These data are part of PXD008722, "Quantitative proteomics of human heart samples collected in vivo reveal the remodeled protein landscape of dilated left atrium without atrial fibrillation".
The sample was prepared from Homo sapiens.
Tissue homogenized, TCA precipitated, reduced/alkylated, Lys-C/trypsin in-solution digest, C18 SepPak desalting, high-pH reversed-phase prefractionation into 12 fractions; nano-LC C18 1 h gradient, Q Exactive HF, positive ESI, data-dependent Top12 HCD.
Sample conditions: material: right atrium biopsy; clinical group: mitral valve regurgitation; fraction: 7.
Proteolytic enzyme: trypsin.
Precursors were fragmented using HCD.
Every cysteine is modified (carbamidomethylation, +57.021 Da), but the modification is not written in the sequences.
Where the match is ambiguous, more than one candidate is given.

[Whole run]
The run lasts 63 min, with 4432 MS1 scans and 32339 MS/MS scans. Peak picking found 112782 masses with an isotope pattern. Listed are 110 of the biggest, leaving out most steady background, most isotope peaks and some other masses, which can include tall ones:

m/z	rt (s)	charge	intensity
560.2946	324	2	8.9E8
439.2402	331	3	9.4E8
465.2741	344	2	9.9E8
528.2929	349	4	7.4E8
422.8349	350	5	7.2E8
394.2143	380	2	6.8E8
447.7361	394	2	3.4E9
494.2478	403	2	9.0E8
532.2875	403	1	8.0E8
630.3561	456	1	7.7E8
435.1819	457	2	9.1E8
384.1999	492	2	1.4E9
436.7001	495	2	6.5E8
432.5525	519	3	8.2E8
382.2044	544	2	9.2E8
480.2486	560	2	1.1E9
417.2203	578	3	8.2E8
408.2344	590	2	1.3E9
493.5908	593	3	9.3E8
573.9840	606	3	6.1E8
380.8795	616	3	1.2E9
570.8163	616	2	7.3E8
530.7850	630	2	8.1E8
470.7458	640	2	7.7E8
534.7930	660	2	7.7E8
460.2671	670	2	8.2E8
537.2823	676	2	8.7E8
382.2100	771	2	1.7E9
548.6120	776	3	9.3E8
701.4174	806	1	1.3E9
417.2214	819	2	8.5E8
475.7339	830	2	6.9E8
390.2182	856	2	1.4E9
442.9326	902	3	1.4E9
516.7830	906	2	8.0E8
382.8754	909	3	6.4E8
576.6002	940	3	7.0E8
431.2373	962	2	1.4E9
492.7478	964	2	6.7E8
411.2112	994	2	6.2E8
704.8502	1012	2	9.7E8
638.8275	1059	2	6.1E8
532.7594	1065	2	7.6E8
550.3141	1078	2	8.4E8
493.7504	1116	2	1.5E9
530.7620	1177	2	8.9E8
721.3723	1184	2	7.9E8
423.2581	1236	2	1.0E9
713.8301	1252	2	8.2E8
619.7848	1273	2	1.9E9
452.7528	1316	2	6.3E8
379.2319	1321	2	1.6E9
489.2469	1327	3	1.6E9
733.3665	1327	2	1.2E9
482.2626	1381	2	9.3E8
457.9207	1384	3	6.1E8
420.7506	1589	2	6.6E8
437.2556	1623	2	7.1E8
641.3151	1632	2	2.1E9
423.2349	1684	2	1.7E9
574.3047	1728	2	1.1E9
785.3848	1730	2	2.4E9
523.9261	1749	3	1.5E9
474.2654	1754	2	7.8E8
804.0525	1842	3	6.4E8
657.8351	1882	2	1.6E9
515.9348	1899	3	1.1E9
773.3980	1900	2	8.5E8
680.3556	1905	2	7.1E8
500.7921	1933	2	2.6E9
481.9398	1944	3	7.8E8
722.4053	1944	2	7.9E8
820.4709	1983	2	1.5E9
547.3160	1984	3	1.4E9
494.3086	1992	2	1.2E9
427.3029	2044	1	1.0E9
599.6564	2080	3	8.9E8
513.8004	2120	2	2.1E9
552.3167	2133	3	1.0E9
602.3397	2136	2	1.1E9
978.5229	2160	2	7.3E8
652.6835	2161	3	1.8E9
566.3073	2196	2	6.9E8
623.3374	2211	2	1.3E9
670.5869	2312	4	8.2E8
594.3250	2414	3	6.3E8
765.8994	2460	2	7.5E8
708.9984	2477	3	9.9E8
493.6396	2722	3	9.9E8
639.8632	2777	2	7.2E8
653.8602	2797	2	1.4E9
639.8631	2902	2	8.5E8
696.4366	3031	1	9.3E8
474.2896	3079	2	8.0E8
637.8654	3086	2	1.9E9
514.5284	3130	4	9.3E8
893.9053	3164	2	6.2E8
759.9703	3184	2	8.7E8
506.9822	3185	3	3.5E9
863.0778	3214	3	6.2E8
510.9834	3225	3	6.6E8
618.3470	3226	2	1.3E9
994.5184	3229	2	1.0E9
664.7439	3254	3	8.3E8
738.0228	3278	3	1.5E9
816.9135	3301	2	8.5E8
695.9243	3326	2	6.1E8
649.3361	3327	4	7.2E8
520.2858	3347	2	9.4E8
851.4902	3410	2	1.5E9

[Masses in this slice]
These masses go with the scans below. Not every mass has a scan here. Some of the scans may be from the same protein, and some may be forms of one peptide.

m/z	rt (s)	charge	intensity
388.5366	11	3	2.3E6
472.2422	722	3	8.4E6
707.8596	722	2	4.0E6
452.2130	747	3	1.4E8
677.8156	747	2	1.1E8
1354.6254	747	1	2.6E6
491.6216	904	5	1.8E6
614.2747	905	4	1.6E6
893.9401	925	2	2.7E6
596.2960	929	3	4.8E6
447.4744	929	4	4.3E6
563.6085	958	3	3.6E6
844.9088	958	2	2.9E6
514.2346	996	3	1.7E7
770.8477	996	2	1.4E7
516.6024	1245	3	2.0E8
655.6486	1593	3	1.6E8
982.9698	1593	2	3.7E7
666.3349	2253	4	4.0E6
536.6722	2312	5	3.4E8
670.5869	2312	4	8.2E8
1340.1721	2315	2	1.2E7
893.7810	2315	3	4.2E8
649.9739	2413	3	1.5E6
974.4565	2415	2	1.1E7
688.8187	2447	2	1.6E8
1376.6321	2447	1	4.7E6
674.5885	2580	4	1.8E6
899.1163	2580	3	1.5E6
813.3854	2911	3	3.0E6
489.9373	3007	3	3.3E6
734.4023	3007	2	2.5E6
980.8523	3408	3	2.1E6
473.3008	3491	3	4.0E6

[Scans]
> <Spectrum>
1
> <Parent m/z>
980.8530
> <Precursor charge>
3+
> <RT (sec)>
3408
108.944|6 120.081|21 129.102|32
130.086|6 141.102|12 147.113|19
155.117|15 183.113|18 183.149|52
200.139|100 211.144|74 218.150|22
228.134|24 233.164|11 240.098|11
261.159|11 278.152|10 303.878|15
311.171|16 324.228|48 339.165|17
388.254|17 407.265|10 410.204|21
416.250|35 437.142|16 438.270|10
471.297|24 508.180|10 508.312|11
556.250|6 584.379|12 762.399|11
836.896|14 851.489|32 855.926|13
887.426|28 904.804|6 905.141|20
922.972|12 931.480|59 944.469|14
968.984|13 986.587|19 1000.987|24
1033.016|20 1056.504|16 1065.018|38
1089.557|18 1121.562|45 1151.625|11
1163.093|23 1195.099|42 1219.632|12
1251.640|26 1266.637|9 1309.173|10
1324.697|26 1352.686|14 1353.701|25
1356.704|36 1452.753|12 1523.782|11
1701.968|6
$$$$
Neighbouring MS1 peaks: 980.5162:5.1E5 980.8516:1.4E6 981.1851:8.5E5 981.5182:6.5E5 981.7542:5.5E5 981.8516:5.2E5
Interpreted peaks: y1 +K at 147.113; y2 +A at 218.150; y4 +GI at 388.254; y15^2+ at 836.896; y16^2+ +T at 887.426; y18^2+ +NI at 1000.987; y19^2+ +Q at 1065.018; y20^2+ +L at 1121.562; y21^2+ +F at 1195.099; y22^2+ +L at 1251.640; y24^2+ +PL at 1356.704; y24^3+ at 904.804; b2 +NI at 228.134; b4 +PL at 438.270; y1-H2O at 129.102; y1-NH3 at 130.086; y18-CH4SO^2+ at 968.984; y19-CH4SO^2+ at 1033.016; y19-NH3^2+ at 1056.504; y20-CH4SO^2+ at 1089.557; y21-CH4SO^2+ at 1163.093; y22-CH4SO^2+ at 1219.632; b24-H2O^2+ at 1352.686; a2 at 200.139; int IPL at 324.228; int PLLF at 471.297; int PLLFL at 584.379; imm F at 120.081; y24^3+ isotope at 905.141
Possible sequences: {"NIPLLFLQNITGFM[+15.9949]VGREYEAEGIAK as its M+1 isotope": "90%"}
Protein: Methylcrotonoyl-CoA carboxylase beta chain, mitochondrial (MCCC2, Q9HCC0)

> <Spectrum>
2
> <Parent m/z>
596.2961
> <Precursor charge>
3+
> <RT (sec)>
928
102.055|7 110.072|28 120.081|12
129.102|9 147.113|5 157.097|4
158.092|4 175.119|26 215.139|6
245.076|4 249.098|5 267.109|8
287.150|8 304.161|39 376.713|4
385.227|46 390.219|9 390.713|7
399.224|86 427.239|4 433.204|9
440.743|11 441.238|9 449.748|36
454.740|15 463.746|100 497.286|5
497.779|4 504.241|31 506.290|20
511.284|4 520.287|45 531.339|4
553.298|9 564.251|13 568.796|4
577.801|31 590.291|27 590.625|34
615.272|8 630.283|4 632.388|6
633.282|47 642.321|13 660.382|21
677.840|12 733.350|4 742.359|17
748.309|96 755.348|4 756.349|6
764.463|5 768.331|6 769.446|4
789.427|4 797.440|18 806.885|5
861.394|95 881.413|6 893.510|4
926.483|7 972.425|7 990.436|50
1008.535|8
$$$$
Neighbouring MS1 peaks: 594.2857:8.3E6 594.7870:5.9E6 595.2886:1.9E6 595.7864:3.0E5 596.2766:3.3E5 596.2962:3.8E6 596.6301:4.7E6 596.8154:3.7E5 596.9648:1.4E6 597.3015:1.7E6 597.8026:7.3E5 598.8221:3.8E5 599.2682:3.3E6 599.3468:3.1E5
Interpreted peaks: y1 +R at 175.119; y2 +E at 304.161; y3 +E at 433.204; y4 +A at 504.241; y5 +E at 633.282; y6 +D at 748.309; y7 +L at 861.394; y8 +E at 990.436; y9^2+ +H at 564.251; b4 at 531.339; b5 +Q[+0.9840] at 660.382; b6 +H at 797.440; b6^2+ at 399.224; b7 +E at 926.483; b7^2+ at 463.746; b8^2+ +L at 520.287; b9^2+ +D at 577.801; b10^2+ +E at 642.321; b11^2+ +A at 677.840; b12^2+ +E at 742.359; b13^2+ +E at 806.885; y1-NH3 at 158.092; y5-H2O at 615.272; y8-H2O at 972.425; b2-NH3 at 287.150; b6-H2O^2+ at 390.219; b6-NH3^2+ at 390.713; b7-H2O^2+ at 454.740; b8-H2O^2+ at 511.284; b9-H2O^2+ at 568.796; b12-H2O^2+ at 733.350; a5 at 632.388; a6 at 769.446; prec-H2O^3+ at 590.291; prec-NH3^3+ at 590.625; int DE at 245.076; int Q[+0.9840]H at 267.109; imm E at 102.055; imm H at 110.072; imm F at 120.081
Possible sequences: {"FRKVQ[+0.9840]HELDEAEER": "98%"}
Protein: Myosin-6 (MYH6, P13533) (or a close relative)

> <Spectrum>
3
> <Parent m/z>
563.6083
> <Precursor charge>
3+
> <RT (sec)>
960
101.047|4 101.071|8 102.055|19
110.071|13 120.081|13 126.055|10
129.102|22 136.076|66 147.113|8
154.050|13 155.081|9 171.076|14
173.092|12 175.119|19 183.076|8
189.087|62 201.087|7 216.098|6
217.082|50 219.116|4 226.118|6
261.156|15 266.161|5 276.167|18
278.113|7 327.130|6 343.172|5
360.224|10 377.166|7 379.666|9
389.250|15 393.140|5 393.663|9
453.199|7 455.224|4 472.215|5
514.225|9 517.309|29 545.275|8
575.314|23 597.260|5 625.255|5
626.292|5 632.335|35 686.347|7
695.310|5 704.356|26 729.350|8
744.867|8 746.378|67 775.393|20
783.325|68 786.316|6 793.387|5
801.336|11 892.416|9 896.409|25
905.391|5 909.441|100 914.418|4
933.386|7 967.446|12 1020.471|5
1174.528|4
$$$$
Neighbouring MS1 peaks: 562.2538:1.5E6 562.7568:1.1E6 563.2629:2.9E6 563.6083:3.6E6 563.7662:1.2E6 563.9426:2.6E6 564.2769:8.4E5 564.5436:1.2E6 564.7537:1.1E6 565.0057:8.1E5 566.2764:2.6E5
Interpreted peaks: y1 +K at 147.113; y2 +N at 261.156; y3 +V at 360.224; y5 +SQ at 575.314; y6 +E at 704.356; y7 +A at 775.393; y13^2+ at 744.867; b2 +EA at 201.087; b7 at 801.336; b8 +I at 914.418; y1-H2O at 129.102; y6-H2O at 686.347; b2-H2O at 183.076; b5-H2O at 597.260; b7-H2O at 783.325; b8-H2O at 896.409; b9-H2O at 967.446; a1 at 102.055; a2 at 173.092; int RAD at 343.172; int ERAD at 472.215; imm Q at 101.071
Possible sequences: {"EAEERADIAESQVNK": "99%"}
Protein: Myosin-6 (MYH6, P13533) (or a close relative)

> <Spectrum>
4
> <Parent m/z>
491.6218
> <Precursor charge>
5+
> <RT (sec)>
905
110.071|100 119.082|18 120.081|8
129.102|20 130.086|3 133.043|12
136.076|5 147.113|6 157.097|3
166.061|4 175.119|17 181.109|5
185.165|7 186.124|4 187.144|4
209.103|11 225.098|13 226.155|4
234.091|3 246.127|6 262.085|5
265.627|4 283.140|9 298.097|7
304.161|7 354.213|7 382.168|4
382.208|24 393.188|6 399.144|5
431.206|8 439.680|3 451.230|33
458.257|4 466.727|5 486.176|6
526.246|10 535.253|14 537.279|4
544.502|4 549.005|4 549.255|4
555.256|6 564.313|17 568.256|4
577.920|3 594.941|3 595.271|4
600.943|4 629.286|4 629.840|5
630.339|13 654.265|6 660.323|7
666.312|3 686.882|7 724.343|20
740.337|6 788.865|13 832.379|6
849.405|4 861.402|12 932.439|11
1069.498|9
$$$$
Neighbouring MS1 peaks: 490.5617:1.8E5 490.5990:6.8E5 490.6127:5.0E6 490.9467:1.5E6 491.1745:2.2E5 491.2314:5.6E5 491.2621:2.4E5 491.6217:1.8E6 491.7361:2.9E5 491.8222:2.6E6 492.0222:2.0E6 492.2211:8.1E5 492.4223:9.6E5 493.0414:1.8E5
Interpreted peaks: y1 +R at 175.119; y2 +E at 304.161; y3 +F at 451.230; y4 +L at 564.313; y5 +C at 724.343; y6 +H at 861.402; y6^2+ at 431.206; y7 +A at 932.439; y7^2+ at 466.727; y8 +H at 1069.498; y8^2+ at 535.253; y10^2+ +HI at 660.323; y11^2+ +C at 740.337; y12^2+ +P at 788.865; y12^3+ at 526.246; y13^2+ +S at 832.379; y13^3+ at 555.256; y14^3+ +H at 600.943; b2 +TC at 262.085; b3 +H at 399.144; b4 +S at 486.176; b6 +PA at 654.265; b8^2+ +HS at 439.680; a2 at 234.091; int AH-CO at 181.109; int AH at 209.103; int HS at 225.098; int CH at 298.097; int HSPA at 393.188; imm H at 110.071; imm F at 120.081; imm C(cam) at 133.043
Possible sequences: {"TCHSPAHSPCHIHAHCLFER": "99%"}
Protein: Thrombospondin-3 (THBS3, P49746)

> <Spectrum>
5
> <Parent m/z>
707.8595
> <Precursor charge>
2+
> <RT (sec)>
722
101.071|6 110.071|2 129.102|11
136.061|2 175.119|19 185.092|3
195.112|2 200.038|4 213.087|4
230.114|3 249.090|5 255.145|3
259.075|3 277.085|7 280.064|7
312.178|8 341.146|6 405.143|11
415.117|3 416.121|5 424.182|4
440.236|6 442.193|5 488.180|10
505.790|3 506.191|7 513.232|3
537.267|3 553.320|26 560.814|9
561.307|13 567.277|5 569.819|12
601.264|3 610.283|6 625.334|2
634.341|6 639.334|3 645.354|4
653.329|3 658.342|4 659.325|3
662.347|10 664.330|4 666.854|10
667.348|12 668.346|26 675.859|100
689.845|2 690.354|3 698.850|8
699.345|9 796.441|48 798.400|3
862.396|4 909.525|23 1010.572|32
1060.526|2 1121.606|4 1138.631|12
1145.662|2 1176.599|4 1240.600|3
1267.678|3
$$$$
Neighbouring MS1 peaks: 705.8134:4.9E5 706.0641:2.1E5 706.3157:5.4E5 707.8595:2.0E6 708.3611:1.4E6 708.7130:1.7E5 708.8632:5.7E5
Interpreted peaks: y1 +R at 175.119; y2 +H at 312.178; y3 +Q at 440.236; y4 +L at 553.320; y5 +D at 668.346; y6 +K at 796.441; y7 +I at 909.525; y8 +T at 1010.572; y8^2+ at 505.790; y9 +Q at 1138.631; y9^2+ at 569.819; y10 +E at 1267.678; y10^2+ at 634.341; b2 +M[+15.9949]E at 277.085; b3 +Q at 405.143; b4 +T at 506.191; b7 +IKD at 862.396; b10 +LQH at 1240.600; y9-NH3 at 1121.606; y9-H2O^2+ at 560.814; y9-NH3^2+ at 561.307; y10-H2O^2+ at 625.334; b2-CH4SO at 213.087; b2-H2O at 259.075; b3-CH4SO at 341.146; b4-CH4SO at 442.193; b4-H2O at 488.180; b5-H2O at 601.264; b7-CH4SO at 798.400; b10-CH4SO at 1176.599; a2 at 249.090; prec-CH4SO^2+ at 675.859; prec-H2O^2+ at 698.850; prec-NH3^2+ at 699.345; int QT at 230.114; imm Q at 101.071; imm H at 110.071
Possible sequences: {"M[+15.9949]EQTIKDLQHR": "99%"}
Protein: Myosin-6 (MYH6, P13533) (or a close relative)

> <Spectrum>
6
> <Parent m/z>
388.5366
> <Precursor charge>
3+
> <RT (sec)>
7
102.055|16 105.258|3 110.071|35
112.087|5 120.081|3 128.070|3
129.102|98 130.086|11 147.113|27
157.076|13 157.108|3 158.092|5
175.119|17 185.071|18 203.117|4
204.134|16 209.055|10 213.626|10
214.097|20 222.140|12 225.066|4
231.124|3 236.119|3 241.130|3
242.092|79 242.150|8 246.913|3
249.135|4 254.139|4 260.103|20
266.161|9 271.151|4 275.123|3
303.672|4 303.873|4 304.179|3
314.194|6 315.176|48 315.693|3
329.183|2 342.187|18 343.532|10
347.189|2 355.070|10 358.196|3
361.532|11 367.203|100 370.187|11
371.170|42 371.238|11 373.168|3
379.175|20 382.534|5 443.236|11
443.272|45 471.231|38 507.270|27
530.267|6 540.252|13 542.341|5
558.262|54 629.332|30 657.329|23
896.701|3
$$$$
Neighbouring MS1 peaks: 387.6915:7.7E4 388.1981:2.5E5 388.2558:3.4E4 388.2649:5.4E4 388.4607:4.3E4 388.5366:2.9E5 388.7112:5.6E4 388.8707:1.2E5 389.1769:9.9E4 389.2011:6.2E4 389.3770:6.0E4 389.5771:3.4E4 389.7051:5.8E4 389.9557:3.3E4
Interpreted peaks: y1 +R at 175.119; y3 +GM[+15.9949] at 379.175; y4 +K at 507.270; y4^2+ at 254.139; y5^2+ +V at 303.672; y6^2+ +S at 347.189; b2 +RN at 271.151; b3 +A at 342.187; b4 +E at 471.231; b4^2+ at 236.119; b5 +S at 558.262; b6 +V at 657.329; y1-H2O at 157.108; y1-NH3 at 158.092; y3-CH4SO at 315.176; y4-CH4SO at 443.272; y4-CH4SO^2+ at 222.140; y5-CH4SO at 542.341; b5-H2O at 540.252; a3 at 314.194; a4 at 443.236; a5 at 530.267; a6 at 629.332; prec-CH4SO^3+ at 367.203; prec-H2O^3+ at 382.534; imm E at 102.055; imm R-NH3 at 112.087
Possible sequences: {"RNAESVKGM[+15.9949]R": "99%"}
Protein: Myosin-6 (MYH6, P13533) (or a close relative)

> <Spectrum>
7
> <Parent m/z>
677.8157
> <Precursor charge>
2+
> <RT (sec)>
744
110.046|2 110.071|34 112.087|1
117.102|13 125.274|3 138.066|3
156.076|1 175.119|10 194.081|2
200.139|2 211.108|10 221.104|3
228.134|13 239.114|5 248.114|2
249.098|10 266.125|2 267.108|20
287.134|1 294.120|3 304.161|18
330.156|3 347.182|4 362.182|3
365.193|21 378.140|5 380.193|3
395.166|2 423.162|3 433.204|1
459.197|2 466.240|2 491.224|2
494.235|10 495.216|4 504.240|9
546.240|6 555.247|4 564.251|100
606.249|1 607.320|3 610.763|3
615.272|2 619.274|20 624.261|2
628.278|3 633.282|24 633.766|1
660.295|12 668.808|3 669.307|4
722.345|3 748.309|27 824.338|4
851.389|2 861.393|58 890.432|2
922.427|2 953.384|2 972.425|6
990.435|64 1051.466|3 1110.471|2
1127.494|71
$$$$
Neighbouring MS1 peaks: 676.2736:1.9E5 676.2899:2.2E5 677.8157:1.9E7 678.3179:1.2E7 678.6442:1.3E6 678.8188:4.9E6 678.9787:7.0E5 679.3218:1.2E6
Relative to scan 2, the neutral mass is about 432.25 Da lighter. Shared peaks include that scan's y2, y3, y4, y5, y6, y7, y8 and y9^2+. Moved by the same mass: scan 2's b5 to 228.134 (b2 here), b6 to 365.193 (b3 here), b7 to 494.235 (b4 here).
Interpreted peaks: y1 +R at 175.119; y2 +E at 304.161; y3 +E at 433.204; y4 +A at 504.240; y5 +E at 633.282; y6 +D at 748.309; y7 +L at 861.393; y8 +E at 990.435; y9 +H at 1127.494; y9^2+ at 564.251; y10^2+ +Q at 628.278; b2 +VQ at 228.134; b3 +H at 365.193; b4 +E at 494.235; b5 +L at 607.320; b6 +D at 722.345; b7 +E at 851.389; b8 +A at 922.427; b9 +E at 1051.466; y2-NH3 at 287.134; y5-H2O at 615.272; y8-H2O at 972.425; y9-NH3 at 1110.471; y9-H2O^2+ at 555.247; y10-H2O^2+ at 619.274; b2-NH3 at 211.108; b3-H2O at 347.182; a2 at 200.139; a4 at 466.240; prec-H2O^2+ at 668.808; prec-NH3^2+ at 669.307; int HE-CO at 239.114; int HE-H2O at 249.098; int QH at 266.125; int HE at 267.108; int HEL-H2O at 362.182; int HEL at 380.193; int QHE at 395.166; int HELD at 495.216; imm H at 110.071; imm R-NH3 at 112.087
Possible sequences: {"VQHELDEAEER": "99%"}
Protein: Myosin-6 (MYH6, P13533) (or a close relative)

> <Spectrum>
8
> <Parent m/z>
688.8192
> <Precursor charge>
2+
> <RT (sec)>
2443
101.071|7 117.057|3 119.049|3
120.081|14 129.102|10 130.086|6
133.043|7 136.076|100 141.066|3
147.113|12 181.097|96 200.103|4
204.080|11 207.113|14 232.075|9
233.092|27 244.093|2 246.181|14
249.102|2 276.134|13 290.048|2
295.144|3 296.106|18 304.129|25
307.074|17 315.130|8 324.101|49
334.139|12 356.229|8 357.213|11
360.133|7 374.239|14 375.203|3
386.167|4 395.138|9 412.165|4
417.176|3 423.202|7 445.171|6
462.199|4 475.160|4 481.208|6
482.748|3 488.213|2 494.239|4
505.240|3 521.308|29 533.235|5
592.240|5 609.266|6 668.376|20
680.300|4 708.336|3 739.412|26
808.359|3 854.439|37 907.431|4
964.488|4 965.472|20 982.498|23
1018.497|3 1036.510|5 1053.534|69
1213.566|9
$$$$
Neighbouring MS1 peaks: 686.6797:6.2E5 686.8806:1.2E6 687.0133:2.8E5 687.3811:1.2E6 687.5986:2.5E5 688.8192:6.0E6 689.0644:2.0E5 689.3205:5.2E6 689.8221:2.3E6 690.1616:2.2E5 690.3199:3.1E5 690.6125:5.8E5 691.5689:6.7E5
Interpreted peaks: y1 +K at 147.113; y2 +V at 246.181; y3 +Q at 374.239; y4 +F at 521.308; y5 +F at 668.376; y6 +A at 739.412; y7 +D at 854.439; y8 +Q at 982.498; y9 +A at 1053.534; y10 +C at 1213.566; b2 +YC at 324.101; b3 +A at 395.138; y1-H2O at 129.102; y1-NH3 at 130.086; y3-H2O at 356.229; y3-NH3 at 357.213; y8-H2O at 964.488; y8-NH3 at 965.472; y8-H2O^2+ at 482.748; y9-NH3 at 1036.510; a2 at 296.106; prec-NH3^2+ at 680.300; int AQ at 200.103; int CA-CO at 204.080; int CA at 232.075; int QD at 244.093; int FQ at 276.134; int FF at 295.144; int AQD at 315.130; int DAF at 334.139; int CAQ at 360.133; int FQV at 375.203; int AQDA at 386.167; int FFQ at 423.202; int QDAF at 462.199; int CAQD at 475.160; int DAFF at 481.208; int AFFQ at 494.239; imm Q at 101.071; imm F at 120.081; imm C(cam) at 133.043; imm Y at 136.076
Possible sequences: {"YCAQDAFFQVK": "99%"}
Protein: Delta(3,5)-Delta(2,4)-dienoyl-CoA isomerase, mitochondrial (ECH1, Q13011)

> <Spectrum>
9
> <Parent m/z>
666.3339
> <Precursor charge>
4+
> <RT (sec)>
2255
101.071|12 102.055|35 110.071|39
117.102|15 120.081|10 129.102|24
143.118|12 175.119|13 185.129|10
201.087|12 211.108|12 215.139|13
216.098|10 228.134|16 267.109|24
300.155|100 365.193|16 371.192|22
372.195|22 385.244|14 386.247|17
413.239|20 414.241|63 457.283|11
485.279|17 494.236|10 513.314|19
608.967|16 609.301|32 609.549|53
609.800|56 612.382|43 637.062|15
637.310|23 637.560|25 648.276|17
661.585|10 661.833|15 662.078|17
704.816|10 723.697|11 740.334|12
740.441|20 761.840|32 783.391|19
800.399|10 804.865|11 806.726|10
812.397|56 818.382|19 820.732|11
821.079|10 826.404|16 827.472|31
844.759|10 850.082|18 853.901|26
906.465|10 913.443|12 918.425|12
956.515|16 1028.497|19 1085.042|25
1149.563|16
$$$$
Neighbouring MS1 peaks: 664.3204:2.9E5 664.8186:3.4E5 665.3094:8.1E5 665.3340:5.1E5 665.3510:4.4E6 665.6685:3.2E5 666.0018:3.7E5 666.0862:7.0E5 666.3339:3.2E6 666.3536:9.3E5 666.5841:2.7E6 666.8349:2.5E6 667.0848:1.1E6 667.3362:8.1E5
Relative to scan 7, this peptide measures about 1307.69 Da heavier. Recurring here: that scan's b2, b3, b4 and y1.
Interpreted peaks: y1 +R at 175.119; y4 +N[-17.0265]KL at 513.314; y5 +V at 612.382; y6 +Q at 740.441; y7 +S at 827.472; y7^2+ at 414.241; y8 +E at 956.515; y16^2+ at 906.465; y18^2+ +DE at 1028.497; y19^2+ +L at 1085.042; y19^3+ at 723.697; y20^2+ +E at 1149.563; y21^3+ +H at 812.397; y21^4+ at 609.549; b2 +VQ at 228.134; b3 +H at 365.193; b4 +E at 494.236; b13^2+ at 761.840; b14^2+ +I at 818.382; b15^2+ +A at 853.901; b16^2+ +E at 918.425; b2-NH3 at 211.108; prec-H2O^4+ at 661.833; prec-NH3^4+ at 662.078; int IA at 185.129; int EA at 201.087; int SQ at 216.098; int HE at 267.109; int ADI at 300.155; int ADIA at 371.192; imm Q at 101.071; imm E at 102.055; imm H at 110.071; y21^4+ isotope at 609.800
Possible sequences: {"VQHELDEAEERADIAESQVN[-17.0265]KLR": "70%"}
Protein: Myosin-6 (MYH6, P13533) (or a close relative), if the peptide is right

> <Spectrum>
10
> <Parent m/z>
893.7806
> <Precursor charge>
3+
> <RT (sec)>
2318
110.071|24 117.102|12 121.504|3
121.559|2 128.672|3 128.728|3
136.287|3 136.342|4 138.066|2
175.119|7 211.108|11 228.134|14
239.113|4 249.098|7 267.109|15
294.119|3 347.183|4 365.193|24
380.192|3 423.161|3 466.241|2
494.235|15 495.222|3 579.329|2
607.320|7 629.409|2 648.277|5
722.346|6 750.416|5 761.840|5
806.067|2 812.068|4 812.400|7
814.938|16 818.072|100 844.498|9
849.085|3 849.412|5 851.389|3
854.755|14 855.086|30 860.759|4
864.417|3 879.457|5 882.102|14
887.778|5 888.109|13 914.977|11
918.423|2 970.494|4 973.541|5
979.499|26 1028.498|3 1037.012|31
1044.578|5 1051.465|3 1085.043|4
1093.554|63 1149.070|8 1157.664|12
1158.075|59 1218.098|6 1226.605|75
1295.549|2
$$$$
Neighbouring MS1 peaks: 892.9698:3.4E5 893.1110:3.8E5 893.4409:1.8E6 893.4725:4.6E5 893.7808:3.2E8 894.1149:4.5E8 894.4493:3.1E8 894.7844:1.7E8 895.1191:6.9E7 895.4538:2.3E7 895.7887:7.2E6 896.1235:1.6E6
Compared with scan 7, the neutral mass is about 1324.70 Da heavier. Recurring here: scan 7's b2, b3, b4, b5, b6, b7, b9 and y1. Shifted by that mass, divided by the ion's charge: scan 7's y9^2+ to 1226.605 (y21^2+ here).
Interpreted peaks: y1 +R at 175.119; y5 at 629.409; y7 +SQ at 844.498; y8 +E at 973.541; y9 +A at 1044.578; y10 +I at 1157.664; y10^2+ at 579.329; y13^2+ +RAD at 750.416; y14^2+ +E at 814.938; y15^2+ +E at 879.457; y16^2+ +A at 914.977; y17^2+ +E at 979.499; y18^2+ +D at 1037.012; y19^2+ +L at 1093.554; y20^2+ +E at 1158.075; y21^2+ +H at 1226.605; y21^3+ at 818.072; y22^3+ +Q at 860.759; b2 +VQ at 228.134; b3 +H at 365.193; b4 +E at 494.235; b5 +L at 607.320; b6 +D at 722.346; b7 +E at 851.389; b9 +AE at 1051.465; b13^2+ at 761.840; b16^2+ +IAE at 918.423; y17-H2O^2+ at 970.494; y18-NH3^2+ at 1028.498; y19-NH3^2+ at 1085.043; y20-H2O^2+ at 1149.070; y21-NH3^2+ at 1218.098; b2-NH3 at 211.108; b3-H2O at 347.183; a4 at 466.241; prec-H2O^3+ at 887.778; prec-NH3^3+ at 888.109; int HE-CO at 239.113; int HE-H2O at 249.098; int HE at 267.109; int HEL at 380.192; int HELD at 495.222; imm H at 110.071
Possible sequences: {"VQHELDEAEERADIAESQVNKLR": "99%"}
Protein: Myosin-6 (MYH6, P13533) (or a close relative)

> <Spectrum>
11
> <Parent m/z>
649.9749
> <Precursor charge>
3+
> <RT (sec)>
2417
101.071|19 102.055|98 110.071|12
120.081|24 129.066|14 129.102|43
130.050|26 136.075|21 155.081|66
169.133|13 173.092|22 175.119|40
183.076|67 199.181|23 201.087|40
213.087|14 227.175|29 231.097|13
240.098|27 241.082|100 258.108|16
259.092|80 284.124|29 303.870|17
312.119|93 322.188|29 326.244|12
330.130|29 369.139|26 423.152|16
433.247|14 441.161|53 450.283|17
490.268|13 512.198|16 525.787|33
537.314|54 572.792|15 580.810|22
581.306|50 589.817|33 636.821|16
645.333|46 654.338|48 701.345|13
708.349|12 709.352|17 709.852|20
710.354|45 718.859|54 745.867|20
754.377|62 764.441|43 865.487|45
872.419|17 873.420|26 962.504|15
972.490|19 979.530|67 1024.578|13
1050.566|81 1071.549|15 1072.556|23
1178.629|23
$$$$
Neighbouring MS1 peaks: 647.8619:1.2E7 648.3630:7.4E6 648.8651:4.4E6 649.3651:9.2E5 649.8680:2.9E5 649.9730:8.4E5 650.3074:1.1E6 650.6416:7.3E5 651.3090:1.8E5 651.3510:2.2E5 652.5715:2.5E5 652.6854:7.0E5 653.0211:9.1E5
Interpreted peaks: y1 +R at 175.119; y2 +F at 322.188; y3 +K at 450.283; y4 +S at 537.314; y6 +NL at 764.441; y7 +T at 865.487; y7^2+ at 433.247; y8 +N at 979.530; y8^2+ at 490.268; y9 +A at 1050.566; y9^2+ at 525.787; y10 +Q at 1178.629; y10^2+ at 589.817; y11^2+ +E at 654.338; y12^2+ +E at 718.859; y13^2+ +A at 754.377; b2 +[-17.0265]-QA at 183.076; b3 +E at 312.119; b4 +E at 441.161; b5 +A at 512.198; y8-NH3 at 962.504; y10-H2O^2+ at 580.810; y10-NH3^2+ at 581.306; y11-H2O^2+ at 645.333; y12-H2O^2+ at 709.852; y13-NH3^2+ at 745.867; b4-H2O at 423.152; a2 at 155.081; a3 at 284.124; int AE-CO at 173.092; int AE at 201.087; int EE-CO at 231.097; int EQ-H2O at 240.098; int EE-H2O at 241.082; int EQ at 258.108; int EE at 259.092; int AEE at 330.130; imm Q at 101.071; imm E at 102.055; imm F at 120.081
Possible sequences: {"[-17.0265]-QAEEAEEQANTNLSKFR": "99%"}
Protein: Myosin-6 (MYH6, P13533) (or a close relative)

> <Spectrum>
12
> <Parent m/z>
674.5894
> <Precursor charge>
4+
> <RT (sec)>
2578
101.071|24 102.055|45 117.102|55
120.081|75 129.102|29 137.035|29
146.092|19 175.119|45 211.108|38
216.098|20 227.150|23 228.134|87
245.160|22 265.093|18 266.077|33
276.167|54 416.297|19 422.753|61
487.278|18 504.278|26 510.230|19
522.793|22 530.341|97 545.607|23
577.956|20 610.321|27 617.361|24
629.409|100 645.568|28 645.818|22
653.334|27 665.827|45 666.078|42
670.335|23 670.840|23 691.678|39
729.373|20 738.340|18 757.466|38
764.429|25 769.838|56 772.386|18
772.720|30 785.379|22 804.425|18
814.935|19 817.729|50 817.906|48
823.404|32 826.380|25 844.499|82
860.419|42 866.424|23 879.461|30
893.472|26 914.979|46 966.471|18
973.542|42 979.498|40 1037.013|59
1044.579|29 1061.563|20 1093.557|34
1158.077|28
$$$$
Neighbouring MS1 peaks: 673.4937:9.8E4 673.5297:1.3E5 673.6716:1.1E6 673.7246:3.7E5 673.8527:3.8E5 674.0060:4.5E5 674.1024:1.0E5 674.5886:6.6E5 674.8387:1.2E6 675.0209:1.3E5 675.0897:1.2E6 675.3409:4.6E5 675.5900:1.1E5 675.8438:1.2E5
Against scan 10, the neutral mass is about 16.01 Da heavier. Recurring here: that scan's y9, y14^2+, y15^2+, y16^2+, y17^2+, y18^2+, y19^2+ and y20^2+. Moved by the same mass, divided by the ion's charge: scan 10's b6 to 738.340, b13^2+ to 769.838, y21^3+ to 823.404.
Interpreted peaks: y1 +R at 175.119; y3 +KL at 416.297; y4 +N at 530.341; y5 +V at 629.409; y6 +Q at 757.466; y7 +S at 844.499; y7^2+ at 422.753; y8 +E at 973.542; y8^2+ at 487.278; y9 +A at 1044.579; y9^2+ at 522.793; y14^2+ at 814.935; y15^2+ +E at 879.461; y16^2+ +A at 914.979; y16^3+ at 610.321; y17^2+ +E at 979.498; y17^3+ at 653.334; y18^2+ +D at 1037.013; y18^3+ at 691.678; y19^2+ +L at 1093.557; y19^3+ at 729.373; y20^2+ +E at 1158.077; y20^3+ at 772.386; y21^3+ +H[+15.9949] at 823.404; b2 +VQ at 228.134; b4 +H[+15.9949]E at 510.230; b6 +LD at 738.340; b13^2+ at 769.838; b14^2+ +I at 826.380; b2-NH3 at 211.108; prec-NH3^4+ at 670.335; int SQ at 216.098; imm Q at 101.071; imm E at 102.055; y20^3+ isotope at 772.720
Possible sequences: {"VQH[+15.9949]ELDEAEERADIAESQVNKLR": "90%"}
Protein: Myosin-6 (MYH6, P13533) (or a close relative)

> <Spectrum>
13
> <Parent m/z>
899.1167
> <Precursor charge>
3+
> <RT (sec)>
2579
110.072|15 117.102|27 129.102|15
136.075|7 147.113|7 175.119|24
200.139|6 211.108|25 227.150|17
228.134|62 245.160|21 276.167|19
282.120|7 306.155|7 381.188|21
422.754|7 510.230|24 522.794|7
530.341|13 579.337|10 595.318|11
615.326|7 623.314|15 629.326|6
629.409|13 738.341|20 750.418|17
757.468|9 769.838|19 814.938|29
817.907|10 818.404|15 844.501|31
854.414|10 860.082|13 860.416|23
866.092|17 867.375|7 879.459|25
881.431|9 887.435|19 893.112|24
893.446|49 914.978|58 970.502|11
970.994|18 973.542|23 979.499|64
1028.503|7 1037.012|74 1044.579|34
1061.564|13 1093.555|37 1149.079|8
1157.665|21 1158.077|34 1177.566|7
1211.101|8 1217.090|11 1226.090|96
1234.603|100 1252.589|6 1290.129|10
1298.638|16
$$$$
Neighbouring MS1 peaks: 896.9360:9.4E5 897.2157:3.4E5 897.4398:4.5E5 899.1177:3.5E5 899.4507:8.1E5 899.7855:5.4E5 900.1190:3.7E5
The same neutral mass as scan 12, in a different charge state and at about the same time. The peaks in common include that scan's y9^2+, y14^2+, y15^2+, y16^2+, y17^2+, y18^2+, y19^2+ and y20^2+.
Interpreted peaks: y1 +R at 175.119; y4 +NKL at 530.341; y5 +V at 629.409; y6 +Q at 757.468; y7 +S at 844.501; y7^2+ at 422.754; y8 +E at 973.542; y9 +A at 1044.579; y9^2+ at 522.794; y10 +I at 1157.665; y10^2+ at 579.337; y13^2+ +RAD at 750.418; y14^2+ +E at 814.938; y15^2+ +E at 879.459; y16^2+ +A at 914.978; y17^2+ +E at 979.499; y18^2+ +D at 1037.012; y19^2+ +L at 1093.555; y20^2+ +E at 1158.077; y21^2+ +H[+15.9949] at 1234.603; y22^2+ +Q at 1298.638; y22^3+ at 866.092; b2 +VQ at 228.134; b3 +H[+15.9949] at 381.188; b4 +E at 510.230; b5 +L at 623.314; b6 +D at 738.341; b13^2+ at 769.838; y17-H2O^2+ at 970.502; y17-NH3^2+ at 970.994; y18-NH3^2+ at 1028.503; y20-H2O^2+ at 1149.079; y21-NH3^2+ at 1226.090; y22-NH3^2+ at 1290.129; b2-NH3 at 211.108; b22-NH3^2+ at 1252.589; a2 at 200.139; a5 at 595.318; prec-H2O^3+ at 893.112; prec-NH3^3+ at 893.446; int QH[+15.9949] at 282.120; imm H at 110.072
Possible sequences: {"VQH[+15.9949]ELDEAEERADIAESQVNKLR": "90%"}
Protein: Myosin-6 (MYH6, P13533) (or a close relative)

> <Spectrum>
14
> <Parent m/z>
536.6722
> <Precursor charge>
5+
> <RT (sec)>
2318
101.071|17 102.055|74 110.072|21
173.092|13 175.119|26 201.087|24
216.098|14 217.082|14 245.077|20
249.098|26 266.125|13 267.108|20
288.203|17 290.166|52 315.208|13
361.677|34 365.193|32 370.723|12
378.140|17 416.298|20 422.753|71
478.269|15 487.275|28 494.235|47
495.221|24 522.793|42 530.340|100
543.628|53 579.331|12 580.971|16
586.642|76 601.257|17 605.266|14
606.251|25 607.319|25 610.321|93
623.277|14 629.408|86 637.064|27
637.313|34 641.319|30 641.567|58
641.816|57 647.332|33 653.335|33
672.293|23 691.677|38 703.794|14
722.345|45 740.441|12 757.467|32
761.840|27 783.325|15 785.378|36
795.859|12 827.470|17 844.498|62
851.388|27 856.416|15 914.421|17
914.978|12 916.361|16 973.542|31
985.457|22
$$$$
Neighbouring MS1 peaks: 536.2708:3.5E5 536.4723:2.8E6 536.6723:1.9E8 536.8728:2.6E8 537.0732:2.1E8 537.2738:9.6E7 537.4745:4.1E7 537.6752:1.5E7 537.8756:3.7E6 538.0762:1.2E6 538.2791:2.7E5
Same neutral mass as scan 10, at another charge and at about the same time. Shared peaks include scan 10's b7, b13^2+, y1, y5, y7, y8, y10^2+ and y16^2+.
Interpreted peaks: y1 +R at 175.119; y2 +L at 288.203; y3 +K at 416.298; y4 +N at 530.340; y5 +V at 629.408; y5^2+ at 315.208; y6 +Q at 757.467; y7 +S at 844.498; y7^2+ at 422.753; y8 +E at 973.542; y8^2+ at 487.275; y9^2+ +A at 522.793; y10^2+ +I at 579.331; y14^3+ at 543.628; y15^3+ +E at 586.642; y16^2+ +A at 914.978; y16^3+ at 610.321; y17^3+ +E at 653.335; y18^3+ +D at 691.677; b3 +VQH at 365.193; b4 +E at 494.235; b5 +L at 607.319; b6 +D at 722.345; b6^2+ at 361.677; b7 +E at 851.388; b13^2+ at 761.840; y6-NH3 at 740.441; y6-NH3^2+ at 370.723; y7-NH3 at 827.470; y8-H2O^2+ at 478.269; int EA-CO at 173.092; int EA at 201.087; int SQ at 216.098; int ES at 217.082; int DE at 245.077; int HE-H2O at 249.098; int QH at 266.125; int HE at 267.108; int HELD at 495.221; imm Q at 101.071; imm E at 102.055; imm H at 110.072
Possible sequences: {"VQHELDEAEERADIAESQVNKLR": "99%"}
Protein: Myosin-6 (MYH6, P13533) (or a close relative)

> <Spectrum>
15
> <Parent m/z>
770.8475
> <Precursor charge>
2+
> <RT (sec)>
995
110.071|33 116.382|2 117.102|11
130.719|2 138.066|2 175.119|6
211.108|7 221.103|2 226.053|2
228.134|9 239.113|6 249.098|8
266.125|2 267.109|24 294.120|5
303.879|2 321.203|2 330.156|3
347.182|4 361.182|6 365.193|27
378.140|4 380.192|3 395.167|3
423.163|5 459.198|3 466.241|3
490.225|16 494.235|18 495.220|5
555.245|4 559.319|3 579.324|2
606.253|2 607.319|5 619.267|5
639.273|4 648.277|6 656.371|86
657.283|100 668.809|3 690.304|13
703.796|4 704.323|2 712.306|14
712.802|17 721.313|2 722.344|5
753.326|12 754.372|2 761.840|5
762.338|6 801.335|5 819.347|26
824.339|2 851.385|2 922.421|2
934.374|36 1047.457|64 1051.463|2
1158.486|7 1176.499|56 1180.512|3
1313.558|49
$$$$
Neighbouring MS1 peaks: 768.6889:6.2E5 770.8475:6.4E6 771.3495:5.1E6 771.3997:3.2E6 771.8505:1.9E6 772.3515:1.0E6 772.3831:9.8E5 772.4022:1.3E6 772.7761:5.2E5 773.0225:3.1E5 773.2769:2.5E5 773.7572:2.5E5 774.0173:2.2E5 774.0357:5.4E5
Compared with scan 7, this peptide measures about 186.06 Da heavier. The peaks in common include that scan's b2, b3, b4, b5, b6, b7, b8 and b9. Shifted by that mass: that scan's y1 to 361.182 (y3 here), y2 to 490.225 (y4 here), y3 to 619.267 (y5 here), y4 to 690.304 (y6 here), y5 to 819.347 (y7 here).
Interpreted peaks: y3 +RAD at 361.182; y4 +E at 490.225; y5 +E at 619.267; y6 +A at 690.304; y7 +E at 819.347; y8 +D at 934.374; y9 +L at 1047.457; y10 +E at 1176.499; y11 +H at 1313.558; y11^2+ at 657.283; y12^2+ +Q at 721.313; b2 +VQ at 228.134; b3 +H at 365.193; b4 +E at 494.235; b5 +L at 607.319; b6 +D at 722.344; b7 +E at 851.385; b8 +A at 922.421; b9 +E at 1051.463; b10 +E at 1180.512; b11^2+ +R at 668.809; b12^2+ +A at 704.323; y7-H2O at 801.335; y10-H2O at 1158.486; y11-H2O^2+ at 648.277; y12-H2O^2+ at 712.306; y12-NH3^2+ at 712.802; b2-NH3 at 211.108; b3-H2O at 347.182; a4 at 466.241; a5 at 579.324; prec-H2O^2+ at 761.840; prec-NH3^2+ at 762.338; int HE-CO at 239.113; int HE-H2O at 249.098; int QH at 266.125; int HE at 267.109; int HEL at 380.192; int QHE at 395.167; int HELD at 495.220; imm H at 110.071
Possible sequences: {"VQHELDEAEERAD": "99%"}
Protein: Myosin-6 (MYH6, P13533) (or a close relative)

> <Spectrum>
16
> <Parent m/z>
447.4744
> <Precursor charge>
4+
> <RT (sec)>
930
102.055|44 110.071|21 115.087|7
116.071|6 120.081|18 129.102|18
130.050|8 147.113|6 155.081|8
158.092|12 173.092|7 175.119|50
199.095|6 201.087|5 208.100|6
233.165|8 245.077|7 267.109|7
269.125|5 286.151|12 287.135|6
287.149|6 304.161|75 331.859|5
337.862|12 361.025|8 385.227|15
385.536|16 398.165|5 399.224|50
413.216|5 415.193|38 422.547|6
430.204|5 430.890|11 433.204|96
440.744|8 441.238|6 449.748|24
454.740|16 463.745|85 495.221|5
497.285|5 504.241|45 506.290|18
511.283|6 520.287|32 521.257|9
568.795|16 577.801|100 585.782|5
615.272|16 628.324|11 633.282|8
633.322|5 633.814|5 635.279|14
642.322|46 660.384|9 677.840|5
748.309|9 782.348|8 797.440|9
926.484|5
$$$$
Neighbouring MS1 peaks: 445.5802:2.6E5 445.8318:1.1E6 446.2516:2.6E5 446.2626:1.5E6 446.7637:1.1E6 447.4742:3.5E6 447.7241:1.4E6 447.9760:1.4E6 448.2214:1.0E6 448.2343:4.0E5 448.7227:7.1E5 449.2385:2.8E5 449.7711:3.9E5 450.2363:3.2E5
Same neutral mass as scan 2, in a different charge state and at about the same time. Recurring here: that scan's b10^2+, b11^2+, y1, y2, y3, y4, y5 and y6.
Interpreted peaks: y1 +R at 175.119; y2 +E at 304.161; y3 +E at 433.204; y4 +A at 504.241; y5 +E at 633.282; y6 +D at 748.309; b5 at 660.384; b6 +H at 797.440; b6^2+ at 399.224; b7 +E at 926.484; b7^2+ at 463.745; b8^2+ +L at 520.287; b9^2+ +D at 577.801; b9^3+ at 385.536; b10^2+ +E at 642.322; b11^2+ +A at 677.840; y1-NH3 at 158.092; y2-H2O at 286.151; y2-NH3 at 287.135; y3-H2O at 415.193; y3-H2O^2+ at 208.100; y5-H2O at 615.272; b2-NH3 at 287.149; b7-H2O^2+ at 454.740; b8-H2O^2+ at 511.283; b9-H2O^2+ at 568.795; b10-H2O^2+ at 633.322; b10-NH3^2+ at 633.814; int EA-CO at 173.092; int EA at 201.087; int DE at 245.077; int Q[+0.9840]H at 267.109; int VQ[+0.9840]HE at 495.221; imm E at 102.055; imm H at 110.071; imm F at 120.081
Possible sequences: {"FRKVQ[+0.9840]HELDEAEER": "95%"}
Protein: Myosin-6 (MYH6, P13533) (or a close relative)

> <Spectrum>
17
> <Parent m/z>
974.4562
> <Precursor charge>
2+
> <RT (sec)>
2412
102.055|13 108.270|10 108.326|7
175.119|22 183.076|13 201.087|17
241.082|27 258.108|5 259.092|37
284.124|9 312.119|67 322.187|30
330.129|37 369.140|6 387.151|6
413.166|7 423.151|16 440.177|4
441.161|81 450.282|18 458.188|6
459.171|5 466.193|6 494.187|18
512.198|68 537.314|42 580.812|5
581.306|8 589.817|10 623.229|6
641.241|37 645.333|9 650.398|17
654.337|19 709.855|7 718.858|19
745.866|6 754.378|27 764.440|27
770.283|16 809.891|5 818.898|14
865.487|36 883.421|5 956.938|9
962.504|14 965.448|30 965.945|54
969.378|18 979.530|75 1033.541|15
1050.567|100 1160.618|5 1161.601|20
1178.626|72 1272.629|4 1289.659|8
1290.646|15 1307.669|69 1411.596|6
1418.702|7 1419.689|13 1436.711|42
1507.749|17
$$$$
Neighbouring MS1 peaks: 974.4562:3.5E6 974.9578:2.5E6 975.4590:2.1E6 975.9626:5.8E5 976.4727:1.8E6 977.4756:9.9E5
Same neutral mass as scan 11, in a different charge state and at about the same time. Shared peaks include scan 11's y7, y8, y9, y10, y10^2+, y11^2+, y12^2+ and y13^2+.
Interpreted peaks: y1 +R at 175.119; y2 +F at 322.187; y3 +K at 450.282; y4 +S at 537.314; y5 +L at 650.398; y6 +N at 764.440; y7 +T at 865.487; y8 +N at 979.530; y9 +A at 1050.567; y10 +Q at 1178.626; y10^2+ at 589.817; y11 +E at 1307.669; y11^2+ at 654.337; y12 +E at 1436.711; y12^2+ at 718.858; y13 +A at 1507.749; y13^2+ at 754.378; y14^2+ +E at 818.898; y15^2+ +E at 883.421; b2 +[-17.0265]-QA at 183.076; b3 +E at 312.119; b4 +E at 441.161; b5 +A at 512.198; b6 +E at 641.241; b7 +E at 770.283; b9 +QA at 969.378; b13 at 1411.596; y8-NH3 at 962.504; y9-NH3 at 1033.541; y10-H2O at 1160.618; y10-NH3 at 1161.601; y10-H2O^2+ at 580.812; y10-NH3^2+ at 581.306; y11-H2O at 1289.659; y11-NH3 at 1290.646; y11-H2O^2+ at 645.333; y12-H2O at 1418.702; y12-NH3 at 1419.689; y12-H2O^2+ at 709.855; y13-NH3^2+ at 745.866; y14-H2O^2+ at 809.891; b4-H2O at 423.151; b5-H2O at 494.187; b6-H2O at 623.229; a3 at 284.124; a4 at 413.166; prec-H2O^2+ at 965.448; prec-NH3^2+ at 965.945; int AE at 201.087; int EE-H2O at 241.082; int EQ at 258.108; int EE at 259.092; int AEE at 330.129; int EEQ-H2O at 369.140; int EEQ at 387.151; int AEEQ at 458.188; int EEAE at 459.171; imm E at 102.055
Possible sequences: {"[-17.0265]-QAEEAEEQANTNLSKFR": "99%"}
Protein: Myosin-6 (MYH6, P13533) (or a close relative)

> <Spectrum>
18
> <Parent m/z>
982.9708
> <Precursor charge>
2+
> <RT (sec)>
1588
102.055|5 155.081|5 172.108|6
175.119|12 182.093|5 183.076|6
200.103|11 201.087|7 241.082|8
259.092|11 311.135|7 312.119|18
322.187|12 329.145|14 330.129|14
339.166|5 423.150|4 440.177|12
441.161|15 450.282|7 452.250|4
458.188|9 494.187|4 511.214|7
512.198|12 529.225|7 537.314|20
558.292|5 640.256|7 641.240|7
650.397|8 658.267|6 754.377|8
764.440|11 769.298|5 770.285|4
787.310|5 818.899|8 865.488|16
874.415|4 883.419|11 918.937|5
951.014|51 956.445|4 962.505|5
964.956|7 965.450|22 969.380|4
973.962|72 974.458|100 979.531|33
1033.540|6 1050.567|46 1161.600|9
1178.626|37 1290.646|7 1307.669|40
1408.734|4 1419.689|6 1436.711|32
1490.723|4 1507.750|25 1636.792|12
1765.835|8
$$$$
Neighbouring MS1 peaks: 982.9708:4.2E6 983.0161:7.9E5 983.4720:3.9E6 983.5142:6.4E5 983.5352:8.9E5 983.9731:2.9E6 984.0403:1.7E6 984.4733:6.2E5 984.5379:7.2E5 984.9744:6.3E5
Compared with scan 11, this peptide measures about 17.02 Da heavier. Recurring here: that scan's y3, y4, y6, y7, y8, y9, y10 and y13^2+. Moved by the same mass: scan 11's b2 to 200.103, b3 to 329.145, b4 to 458.188, b5 to 529.225.
Interpreted peaks: y1 +R at 175.119; y2 +F at 322.187; y3 +K at 450.282; y4 +S at 537.314; y5 +L at 650.397; y6 +N at 764.440; y7 +T at 865.488; y8 +N at 979.531; y9 +A at 1050.567; y10 +Q at 1178.626; y11 +E at 1307.669; y12 +E at 1436.711; y13 +A at 1507.750; y13^2+ at 754.377; y14 +E at 1636.792; y14^2+ at 818.899; y15 +E at 1765.835; y15^2+ at 883.419; y16^2+ +A at 918.937; b2 +QA at 200.103; b3 +E at 329.145; b4 +E at 458.188; b5 +A at 529.225; b6 +E at 658.267; b7 +E at 787.310; y8-NH3 at 962.505; y9-NH3 at 1033.540; y10-NH3 at 1161.600; y11-NH3 at 1290.646; y12-NH3 at 1419.689; y13-NH3 at 1490.723; y15-H2O^2+ at 874.415; b2-H2O at 182.093; b2-NH3 at 183.076; b3-H2O at 311.135; b3-NH3 at 312.119; b4-H2O at 440.177; b4-NH3 at 441.161; b5-H2O at 511.214; b5-NH3 at 512.198; b6-H2O at 640.256; b6-NH3 at 641.240; b7-H2O at 769.298; b7-NH3 at 770.285; b9-NH3 at 969.380; a2 at 172.108; prec-H2O^2+ at 973.962; prec-NH3^2+ at 974.458; int AE at 201.087; int EE-H2O at 241.082; int EE at 259.092; int AEE at 330.129; imm E at 102.055
Possible sequences: {"QAEEAEEQANTNLSKFR": "99%"}
Protein: Myosin-6 (MYH6, P13533) (or a close relative)

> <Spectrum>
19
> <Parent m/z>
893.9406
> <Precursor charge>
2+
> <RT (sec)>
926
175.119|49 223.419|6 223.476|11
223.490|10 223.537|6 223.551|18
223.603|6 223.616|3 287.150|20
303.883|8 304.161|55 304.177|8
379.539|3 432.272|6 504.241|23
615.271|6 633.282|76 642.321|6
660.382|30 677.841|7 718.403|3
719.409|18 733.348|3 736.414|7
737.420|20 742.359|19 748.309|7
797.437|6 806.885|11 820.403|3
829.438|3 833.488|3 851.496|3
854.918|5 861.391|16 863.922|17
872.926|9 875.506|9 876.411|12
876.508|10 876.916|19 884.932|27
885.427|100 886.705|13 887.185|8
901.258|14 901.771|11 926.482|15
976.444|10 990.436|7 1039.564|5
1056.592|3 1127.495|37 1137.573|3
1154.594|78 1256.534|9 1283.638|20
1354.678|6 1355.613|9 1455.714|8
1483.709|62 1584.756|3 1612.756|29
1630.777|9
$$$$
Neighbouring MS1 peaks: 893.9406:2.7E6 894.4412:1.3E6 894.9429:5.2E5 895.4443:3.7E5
The same neutral mass as scan 2, in a different charge state and at about the same time. The peaks in common include scan 2's b13^2+, y1, y2, y4, y5, y6, y7 and y8.
Interpreted peaks: y1 +R at 175.119; y2 +E at 304.161; y4 +AE at 504.241; y5 +E at 633.282; y6 +D at 748.309; y7 +L at 861.391; y8 +E at 990.436; y9 +H at 1127.495; y10 +Q[+0.9840] at 1256.534; y11 +V at 1355.613; y13^2+ +RK at 820.403; b2 +FR at 304.177; b3 +K at 432.272; b5 +VQ[+0.9840] at 660.382; b6 +H at 797.437; b7 +E at 926.482; b8 +L at 1039.564; b9 +D at 1154.594; b10 +E at 1283.638; b10^2+ at 642.321; b11 +A at 1354.678; b11^2+ at 677.841; b12 +E at 1483.709; b12^2+ at 742.359; b13 +E at 1612.756; b13^2+ at 806.885; y5-H2O at 615.271; b2-NH3 at 287.150; b9-NH3 at 1137.573; a12 at 1455.714; a13 at 1584.756; prec-H2O^2+ at 884.932; prec-NH3^2+ at 885.427
Possible sequences: {"FRKVQ[+0.9840]HELDEAEER": "99%"}
Protein: Myosin-6 (MYH6, P13533) (or a close relative)

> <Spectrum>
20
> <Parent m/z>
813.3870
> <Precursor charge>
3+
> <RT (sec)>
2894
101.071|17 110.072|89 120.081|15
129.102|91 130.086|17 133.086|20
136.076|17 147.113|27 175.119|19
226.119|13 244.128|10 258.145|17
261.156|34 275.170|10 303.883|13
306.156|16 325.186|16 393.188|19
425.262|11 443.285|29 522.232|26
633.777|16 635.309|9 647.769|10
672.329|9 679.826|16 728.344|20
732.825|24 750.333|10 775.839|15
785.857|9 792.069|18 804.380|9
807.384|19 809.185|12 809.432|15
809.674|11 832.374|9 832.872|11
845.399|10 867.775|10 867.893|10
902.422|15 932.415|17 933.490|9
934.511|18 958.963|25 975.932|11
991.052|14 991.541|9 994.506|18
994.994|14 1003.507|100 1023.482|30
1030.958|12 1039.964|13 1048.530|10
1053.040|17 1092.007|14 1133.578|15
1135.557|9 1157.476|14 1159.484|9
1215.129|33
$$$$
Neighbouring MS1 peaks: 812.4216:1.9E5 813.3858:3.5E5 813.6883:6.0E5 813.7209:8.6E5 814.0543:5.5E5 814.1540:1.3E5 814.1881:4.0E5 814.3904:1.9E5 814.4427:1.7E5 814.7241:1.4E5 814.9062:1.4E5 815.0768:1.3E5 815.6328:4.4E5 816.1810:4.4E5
Interpreted peaks: y1 +K at 147.113; y2 +N at 261.156; y9 at 1003.507; y16^2+ at 902.422; y17^2+ +L at 958.963; y18^2+ +E at 1023.482; y19^2+ +H at 1092.007; y19^3+ at 728.344; b3 +[+27.9949]-VQH at 393.188; b4 +E at 522.232; b5 +L at 635.309; b6 +D at 750.333; b13^2+ at 775.839; b14^2+ +I at 832.374; b15^2+ +A at 867.893; b16^2+ +E at 932.415; b17^2+ +S at 975.932; b18^2+ +Q at 1039.964; y1-H2O at 129.102; y1-NH3 at 130.086; y2-NH3 at 244.128; b18-H2O^2+ at 1030.958; prec-H2O^3+ at 807.384; imm Q at 101.071; imm H at 110.072; b14^2+ isotope at 832.872
Possible sequences: {"[+27.9949]-VQHELDEAEERADIAESQVNK": "80%"}
Protein: Myosin-6 (MYH6, P13533) (or a close relative), if the peptide is right

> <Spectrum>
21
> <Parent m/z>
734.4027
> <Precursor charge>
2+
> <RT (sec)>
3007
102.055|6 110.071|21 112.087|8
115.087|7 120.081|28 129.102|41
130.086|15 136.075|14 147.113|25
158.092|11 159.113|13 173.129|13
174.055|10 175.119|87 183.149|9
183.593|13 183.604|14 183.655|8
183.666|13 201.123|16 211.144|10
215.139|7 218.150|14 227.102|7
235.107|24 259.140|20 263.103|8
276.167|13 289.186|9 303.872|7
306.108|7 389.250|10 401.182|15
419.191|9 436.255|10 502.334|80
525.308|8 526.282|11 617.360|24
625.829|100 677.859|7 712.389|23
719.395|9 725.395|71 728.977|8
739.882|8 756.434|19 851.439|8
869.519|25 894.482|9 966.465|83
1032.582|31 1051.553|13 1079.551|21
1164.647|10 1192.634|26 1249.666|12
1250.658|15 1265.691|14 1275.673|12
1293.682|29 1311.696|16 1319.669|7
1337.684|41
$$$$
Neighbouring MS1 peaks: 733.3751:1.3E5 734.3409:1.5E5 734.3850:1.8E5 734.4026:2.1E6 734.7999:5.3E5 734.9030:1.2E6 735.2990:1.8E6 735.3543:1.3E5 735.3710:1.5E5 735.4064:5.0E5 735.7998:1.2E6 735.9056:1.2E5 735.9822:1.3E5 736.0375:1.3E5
Interpreted peaks: y1 +R at 175.119; y2 +T at 276.167; y3 +I at 389.250; y4 +I at 502.334; y5 +D at 617.360; y8^2+ +YLR at 525.308; y10^2+ +SW[+31.9898] at 677.859; b2 +IS at 201.123; b3 +W[+31.9898] at 419.191; b6 +YLR at 851.439; b7 +D at 966.465; b8 +I at 1079.551; b9 +I at 1192.634; b10 +T at 1293.682; y1-NH3 at 158.092; y2-NH3 at 259.140; y6-NH3 at 756.434; y7-NH3 at 869.519; y8-NH3 at 1032.582; y9-H2O at 1249.666; y9-NH3 at 1250.658; y9-NH3^2+ at 625.829; y10-NH3 at 1337.684; b3-H2O at 401.182; b10-H2O at 1275.673; a2 at 173.129; a8 at 1051.553; a9 at 1164.647; a10 at 1265.691; prec-H2O^2+ at 725.395; int IT at 215.139; int SW[+31.9898] at 306.108; imm R-NH3 at 112.087; imm Y at 136.075
Possible sequences: {"ISW[+31.9898]YLRDIITR": "90%"}
Protein: Delta(3,5)-Delta(2,4)-dienoyl-CoA isomerase, mitochondrial (ECH1, Q13011)

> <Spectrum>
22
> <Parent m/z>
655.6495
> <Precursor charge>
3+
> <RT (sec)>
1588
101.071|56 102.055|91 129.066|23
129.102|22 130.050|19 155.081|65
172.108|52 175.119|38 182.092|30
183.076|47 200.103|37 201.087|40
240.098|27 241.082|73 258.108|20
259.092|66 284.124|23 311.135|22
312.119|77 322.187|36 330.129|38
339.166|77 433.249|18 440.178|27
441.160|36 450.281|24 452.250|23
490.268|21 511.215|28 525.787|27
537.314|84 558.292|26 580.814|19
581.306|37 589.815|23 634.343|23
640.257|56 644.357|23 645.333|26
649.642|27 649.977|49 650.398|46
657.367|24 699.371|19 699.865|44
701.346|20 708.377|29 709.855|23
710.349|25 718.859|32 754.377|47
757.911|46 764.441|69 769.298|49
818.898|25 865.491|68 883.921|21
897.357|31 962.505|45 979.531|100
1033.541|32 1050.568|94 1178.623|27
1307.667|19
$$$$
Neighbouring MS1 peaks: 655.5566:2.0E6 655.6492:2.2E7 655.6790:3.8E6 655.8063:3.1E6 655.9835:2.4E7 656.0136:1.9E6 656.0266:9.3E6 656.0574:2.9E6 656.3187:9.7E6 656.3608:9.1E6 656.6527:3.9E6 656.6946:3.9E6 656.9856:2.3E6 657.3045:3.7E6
Same neutral mass as scan 18, at another charge and at about the same time. The peaks in common include scan 18's y6, y7, y8, y9, y10, y11, y13^2+ and y14^2+.
Interpreted peaks: y1 +R at 175.119; y2 +F at 322.187; y3 +K at 450.281; y4 +S at 537.314; y5 +L at 650.398; y6 +N at 764.441; y7 +T at 865.491; y7^2+ at 433.249; y8 +N at 979.531; y8^2+ at 490.268; y9 +A at 1050.568; y9^2+ at 525.787; y10 +Q at 1178.623; y10^2+ at 589.815; y11 +E at 1307.667; y12^2+ +E at 718.859; y13^2+ +A at 754.377; y14^2+ +E at 818.898; b2 +QA at 200.103; y8-NH3 at 962.505; y9-NH3 at 1033.541; y10-H2O^2+ at 580.814; y10-NH3^2+ at 581.306; y11-H2O^2+ at 645.333; y12-H2O^2+ at 709.855; y12-NH3^2+ at 710.349; b2-H2O at 182.092; b2-NH3 at 183.076; b3-H2O at 311.135; b3-NH3 at 312.119; b4-H2O at 440.178; b4-NH3 at 441.160; b5-H2O at 511.215; b6-H2O at 640.257; b7-H2O at 769.298; b8-H2O at 897.357; a1 at 101.071; a2 at 172.108; prec-H2O^3+ at 649.642; prec-NH3^3+ at 649.977; int AE at 201.087; int EQ-H2O at 240.098; int EE-H2O at 241.082; int EQ at 258.108; int EE at 259.092; int AEE at 330.129; imm E at 102.055
Possible sequences: {"QAEEAEEQANTNLSKFR": "99%"}
Protein: Myosin-6 (MYH6, P13533) (or a close relative)

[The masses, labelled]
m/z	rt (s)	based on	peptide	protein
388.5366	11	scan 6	RNAESVKGM[+15.9949]R	MYH6 (or a close relative)
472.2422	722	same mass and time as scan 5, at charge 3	M[+15.9949]EQTIKDLQHR	MYH6 (or a close relative)
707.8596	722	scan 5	M[+15.9949]EQTIKDLQHR	MYH6 (or a close relative)
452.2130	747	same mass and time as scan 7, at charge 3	VQHELDEAEER	MYH6 (or a close relative)
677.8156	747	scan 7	VQHELDEAEER	MYH6 (or a close relative)
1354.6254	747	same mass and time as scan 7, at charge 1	VQHELDEAEER	MYH6 (or a close relative)
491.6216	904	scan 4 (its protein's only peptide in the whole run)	TCHSPAHSPCHIHAHCLFER	THBS3 (rests on one peptide)
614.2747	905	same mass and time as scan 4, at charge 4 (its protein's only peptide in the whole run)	TCHSPAHSPCHIHAHCLFER	THBS3 (rests on one peptide)
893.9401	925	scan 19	FRKVQ[+0.9840]HELDEAEER	MYH6 (or a close relative)
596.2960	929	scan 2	FRKVQ[+0.9840]HELDEAEER	MYH6 (or a close relative)
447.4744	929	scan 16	FRKVQ[+0.9840]HELDEAEER	MYH6 (or a close relative)
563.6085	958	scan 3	EAEERADIAESQVNK	MYH6 (or a close relative)
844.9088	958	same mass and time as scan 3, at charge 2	EAEERADIAESQVNK	MYH6 (or a close relative)
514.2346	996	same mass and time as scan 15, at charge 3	VQHELDEAEERAD	MYH6 (or a close relative)
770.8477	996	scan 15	VQHELDEAEERAD	MYH6 (or a close relative)
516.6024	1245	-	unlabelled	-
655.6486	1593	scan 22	QAEEAEEQANTNLSKFR	MYH6 (or a close relative)
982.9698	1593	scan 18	QAEEAEEQANTNLSKFR	MYH6 (or a close relative)
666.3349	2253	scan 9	VQHELDEAEERADIAESQVN[-17.0265]KLR (uncertain)	MYH6 (or a close relative), if the peptide is right
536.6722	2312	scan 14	VQHELDEAEERADIAESQVNKLR	MYH6 (or a close relative)
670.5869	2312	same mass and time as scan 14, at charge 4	VQHELDEAEERADIAESQVNKLR	MYH6 (or a close relative)
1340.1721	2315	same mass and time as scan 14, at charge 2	VQHELDEAEERADIAESQVNKLR	MYH6 (or a close relative)
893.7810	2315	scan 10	VQHELDEAEERADIAESQVNKLR	MYH6 (or a close relative)
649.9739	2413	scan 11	[-17.0265]-QAEEAEEQANTNLSKFR	MYH6 (or a close relative)
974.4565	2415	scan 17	[-17.0265]-QAEEAEEQANTNLSKFR	MYH6 (or a close relative)
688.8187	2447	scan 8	YCAQDAFFQVK	ECH1
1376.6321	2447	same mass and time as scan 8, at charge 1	YCAQDAFFQVK	ECH1
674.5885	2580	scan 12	VQH[+15.9949]ELDEAEERADIAESQVNKLR	MYH6 (or a close relative)
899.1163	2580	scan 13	VQH[+15.9949]ELDEAEERADIAESQVNKLR	MYH6 (or a close relative)
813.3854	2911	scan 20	[+27.9949]-VQHELDEAEERADIAESQVNK (uncertain)	MYH6 (or a close relative), if the peptide is right
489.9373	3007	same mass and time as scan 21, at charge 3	ISW[+31.9898]YLRDIITR	ECH1
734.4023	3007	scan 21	ISW[+31.9898]YLRDIITR	ECH1
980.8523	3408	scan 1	NIPLLFLQNITGFM[+15.9949]VGREYEAEGIAK as its M+1 isotope	MCCC2
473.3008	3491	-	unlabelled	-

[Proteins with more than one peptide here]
- Scans 2, 3, 5, 6, 7, 10, 11, 12, 13, 14, 15, 16, 17, 18, 19 and 22: 8 peptides of Myosin-6 (MYH6, P13533). These scans cover residues 1788-1798, 1834-1843 and 1883-1923 of its 1939 residues. Each could also come from a close relative. Scans 9 and 20 may belong here too.
- Scans 8 and 21: 2 peptides of Delta(3,5)-Delta(2,4)-dienoyl-CoA isomerase, mitochondrial (ECH1, Q13011). These scans cover residues 138-148 and 186-196 of its 328 residues.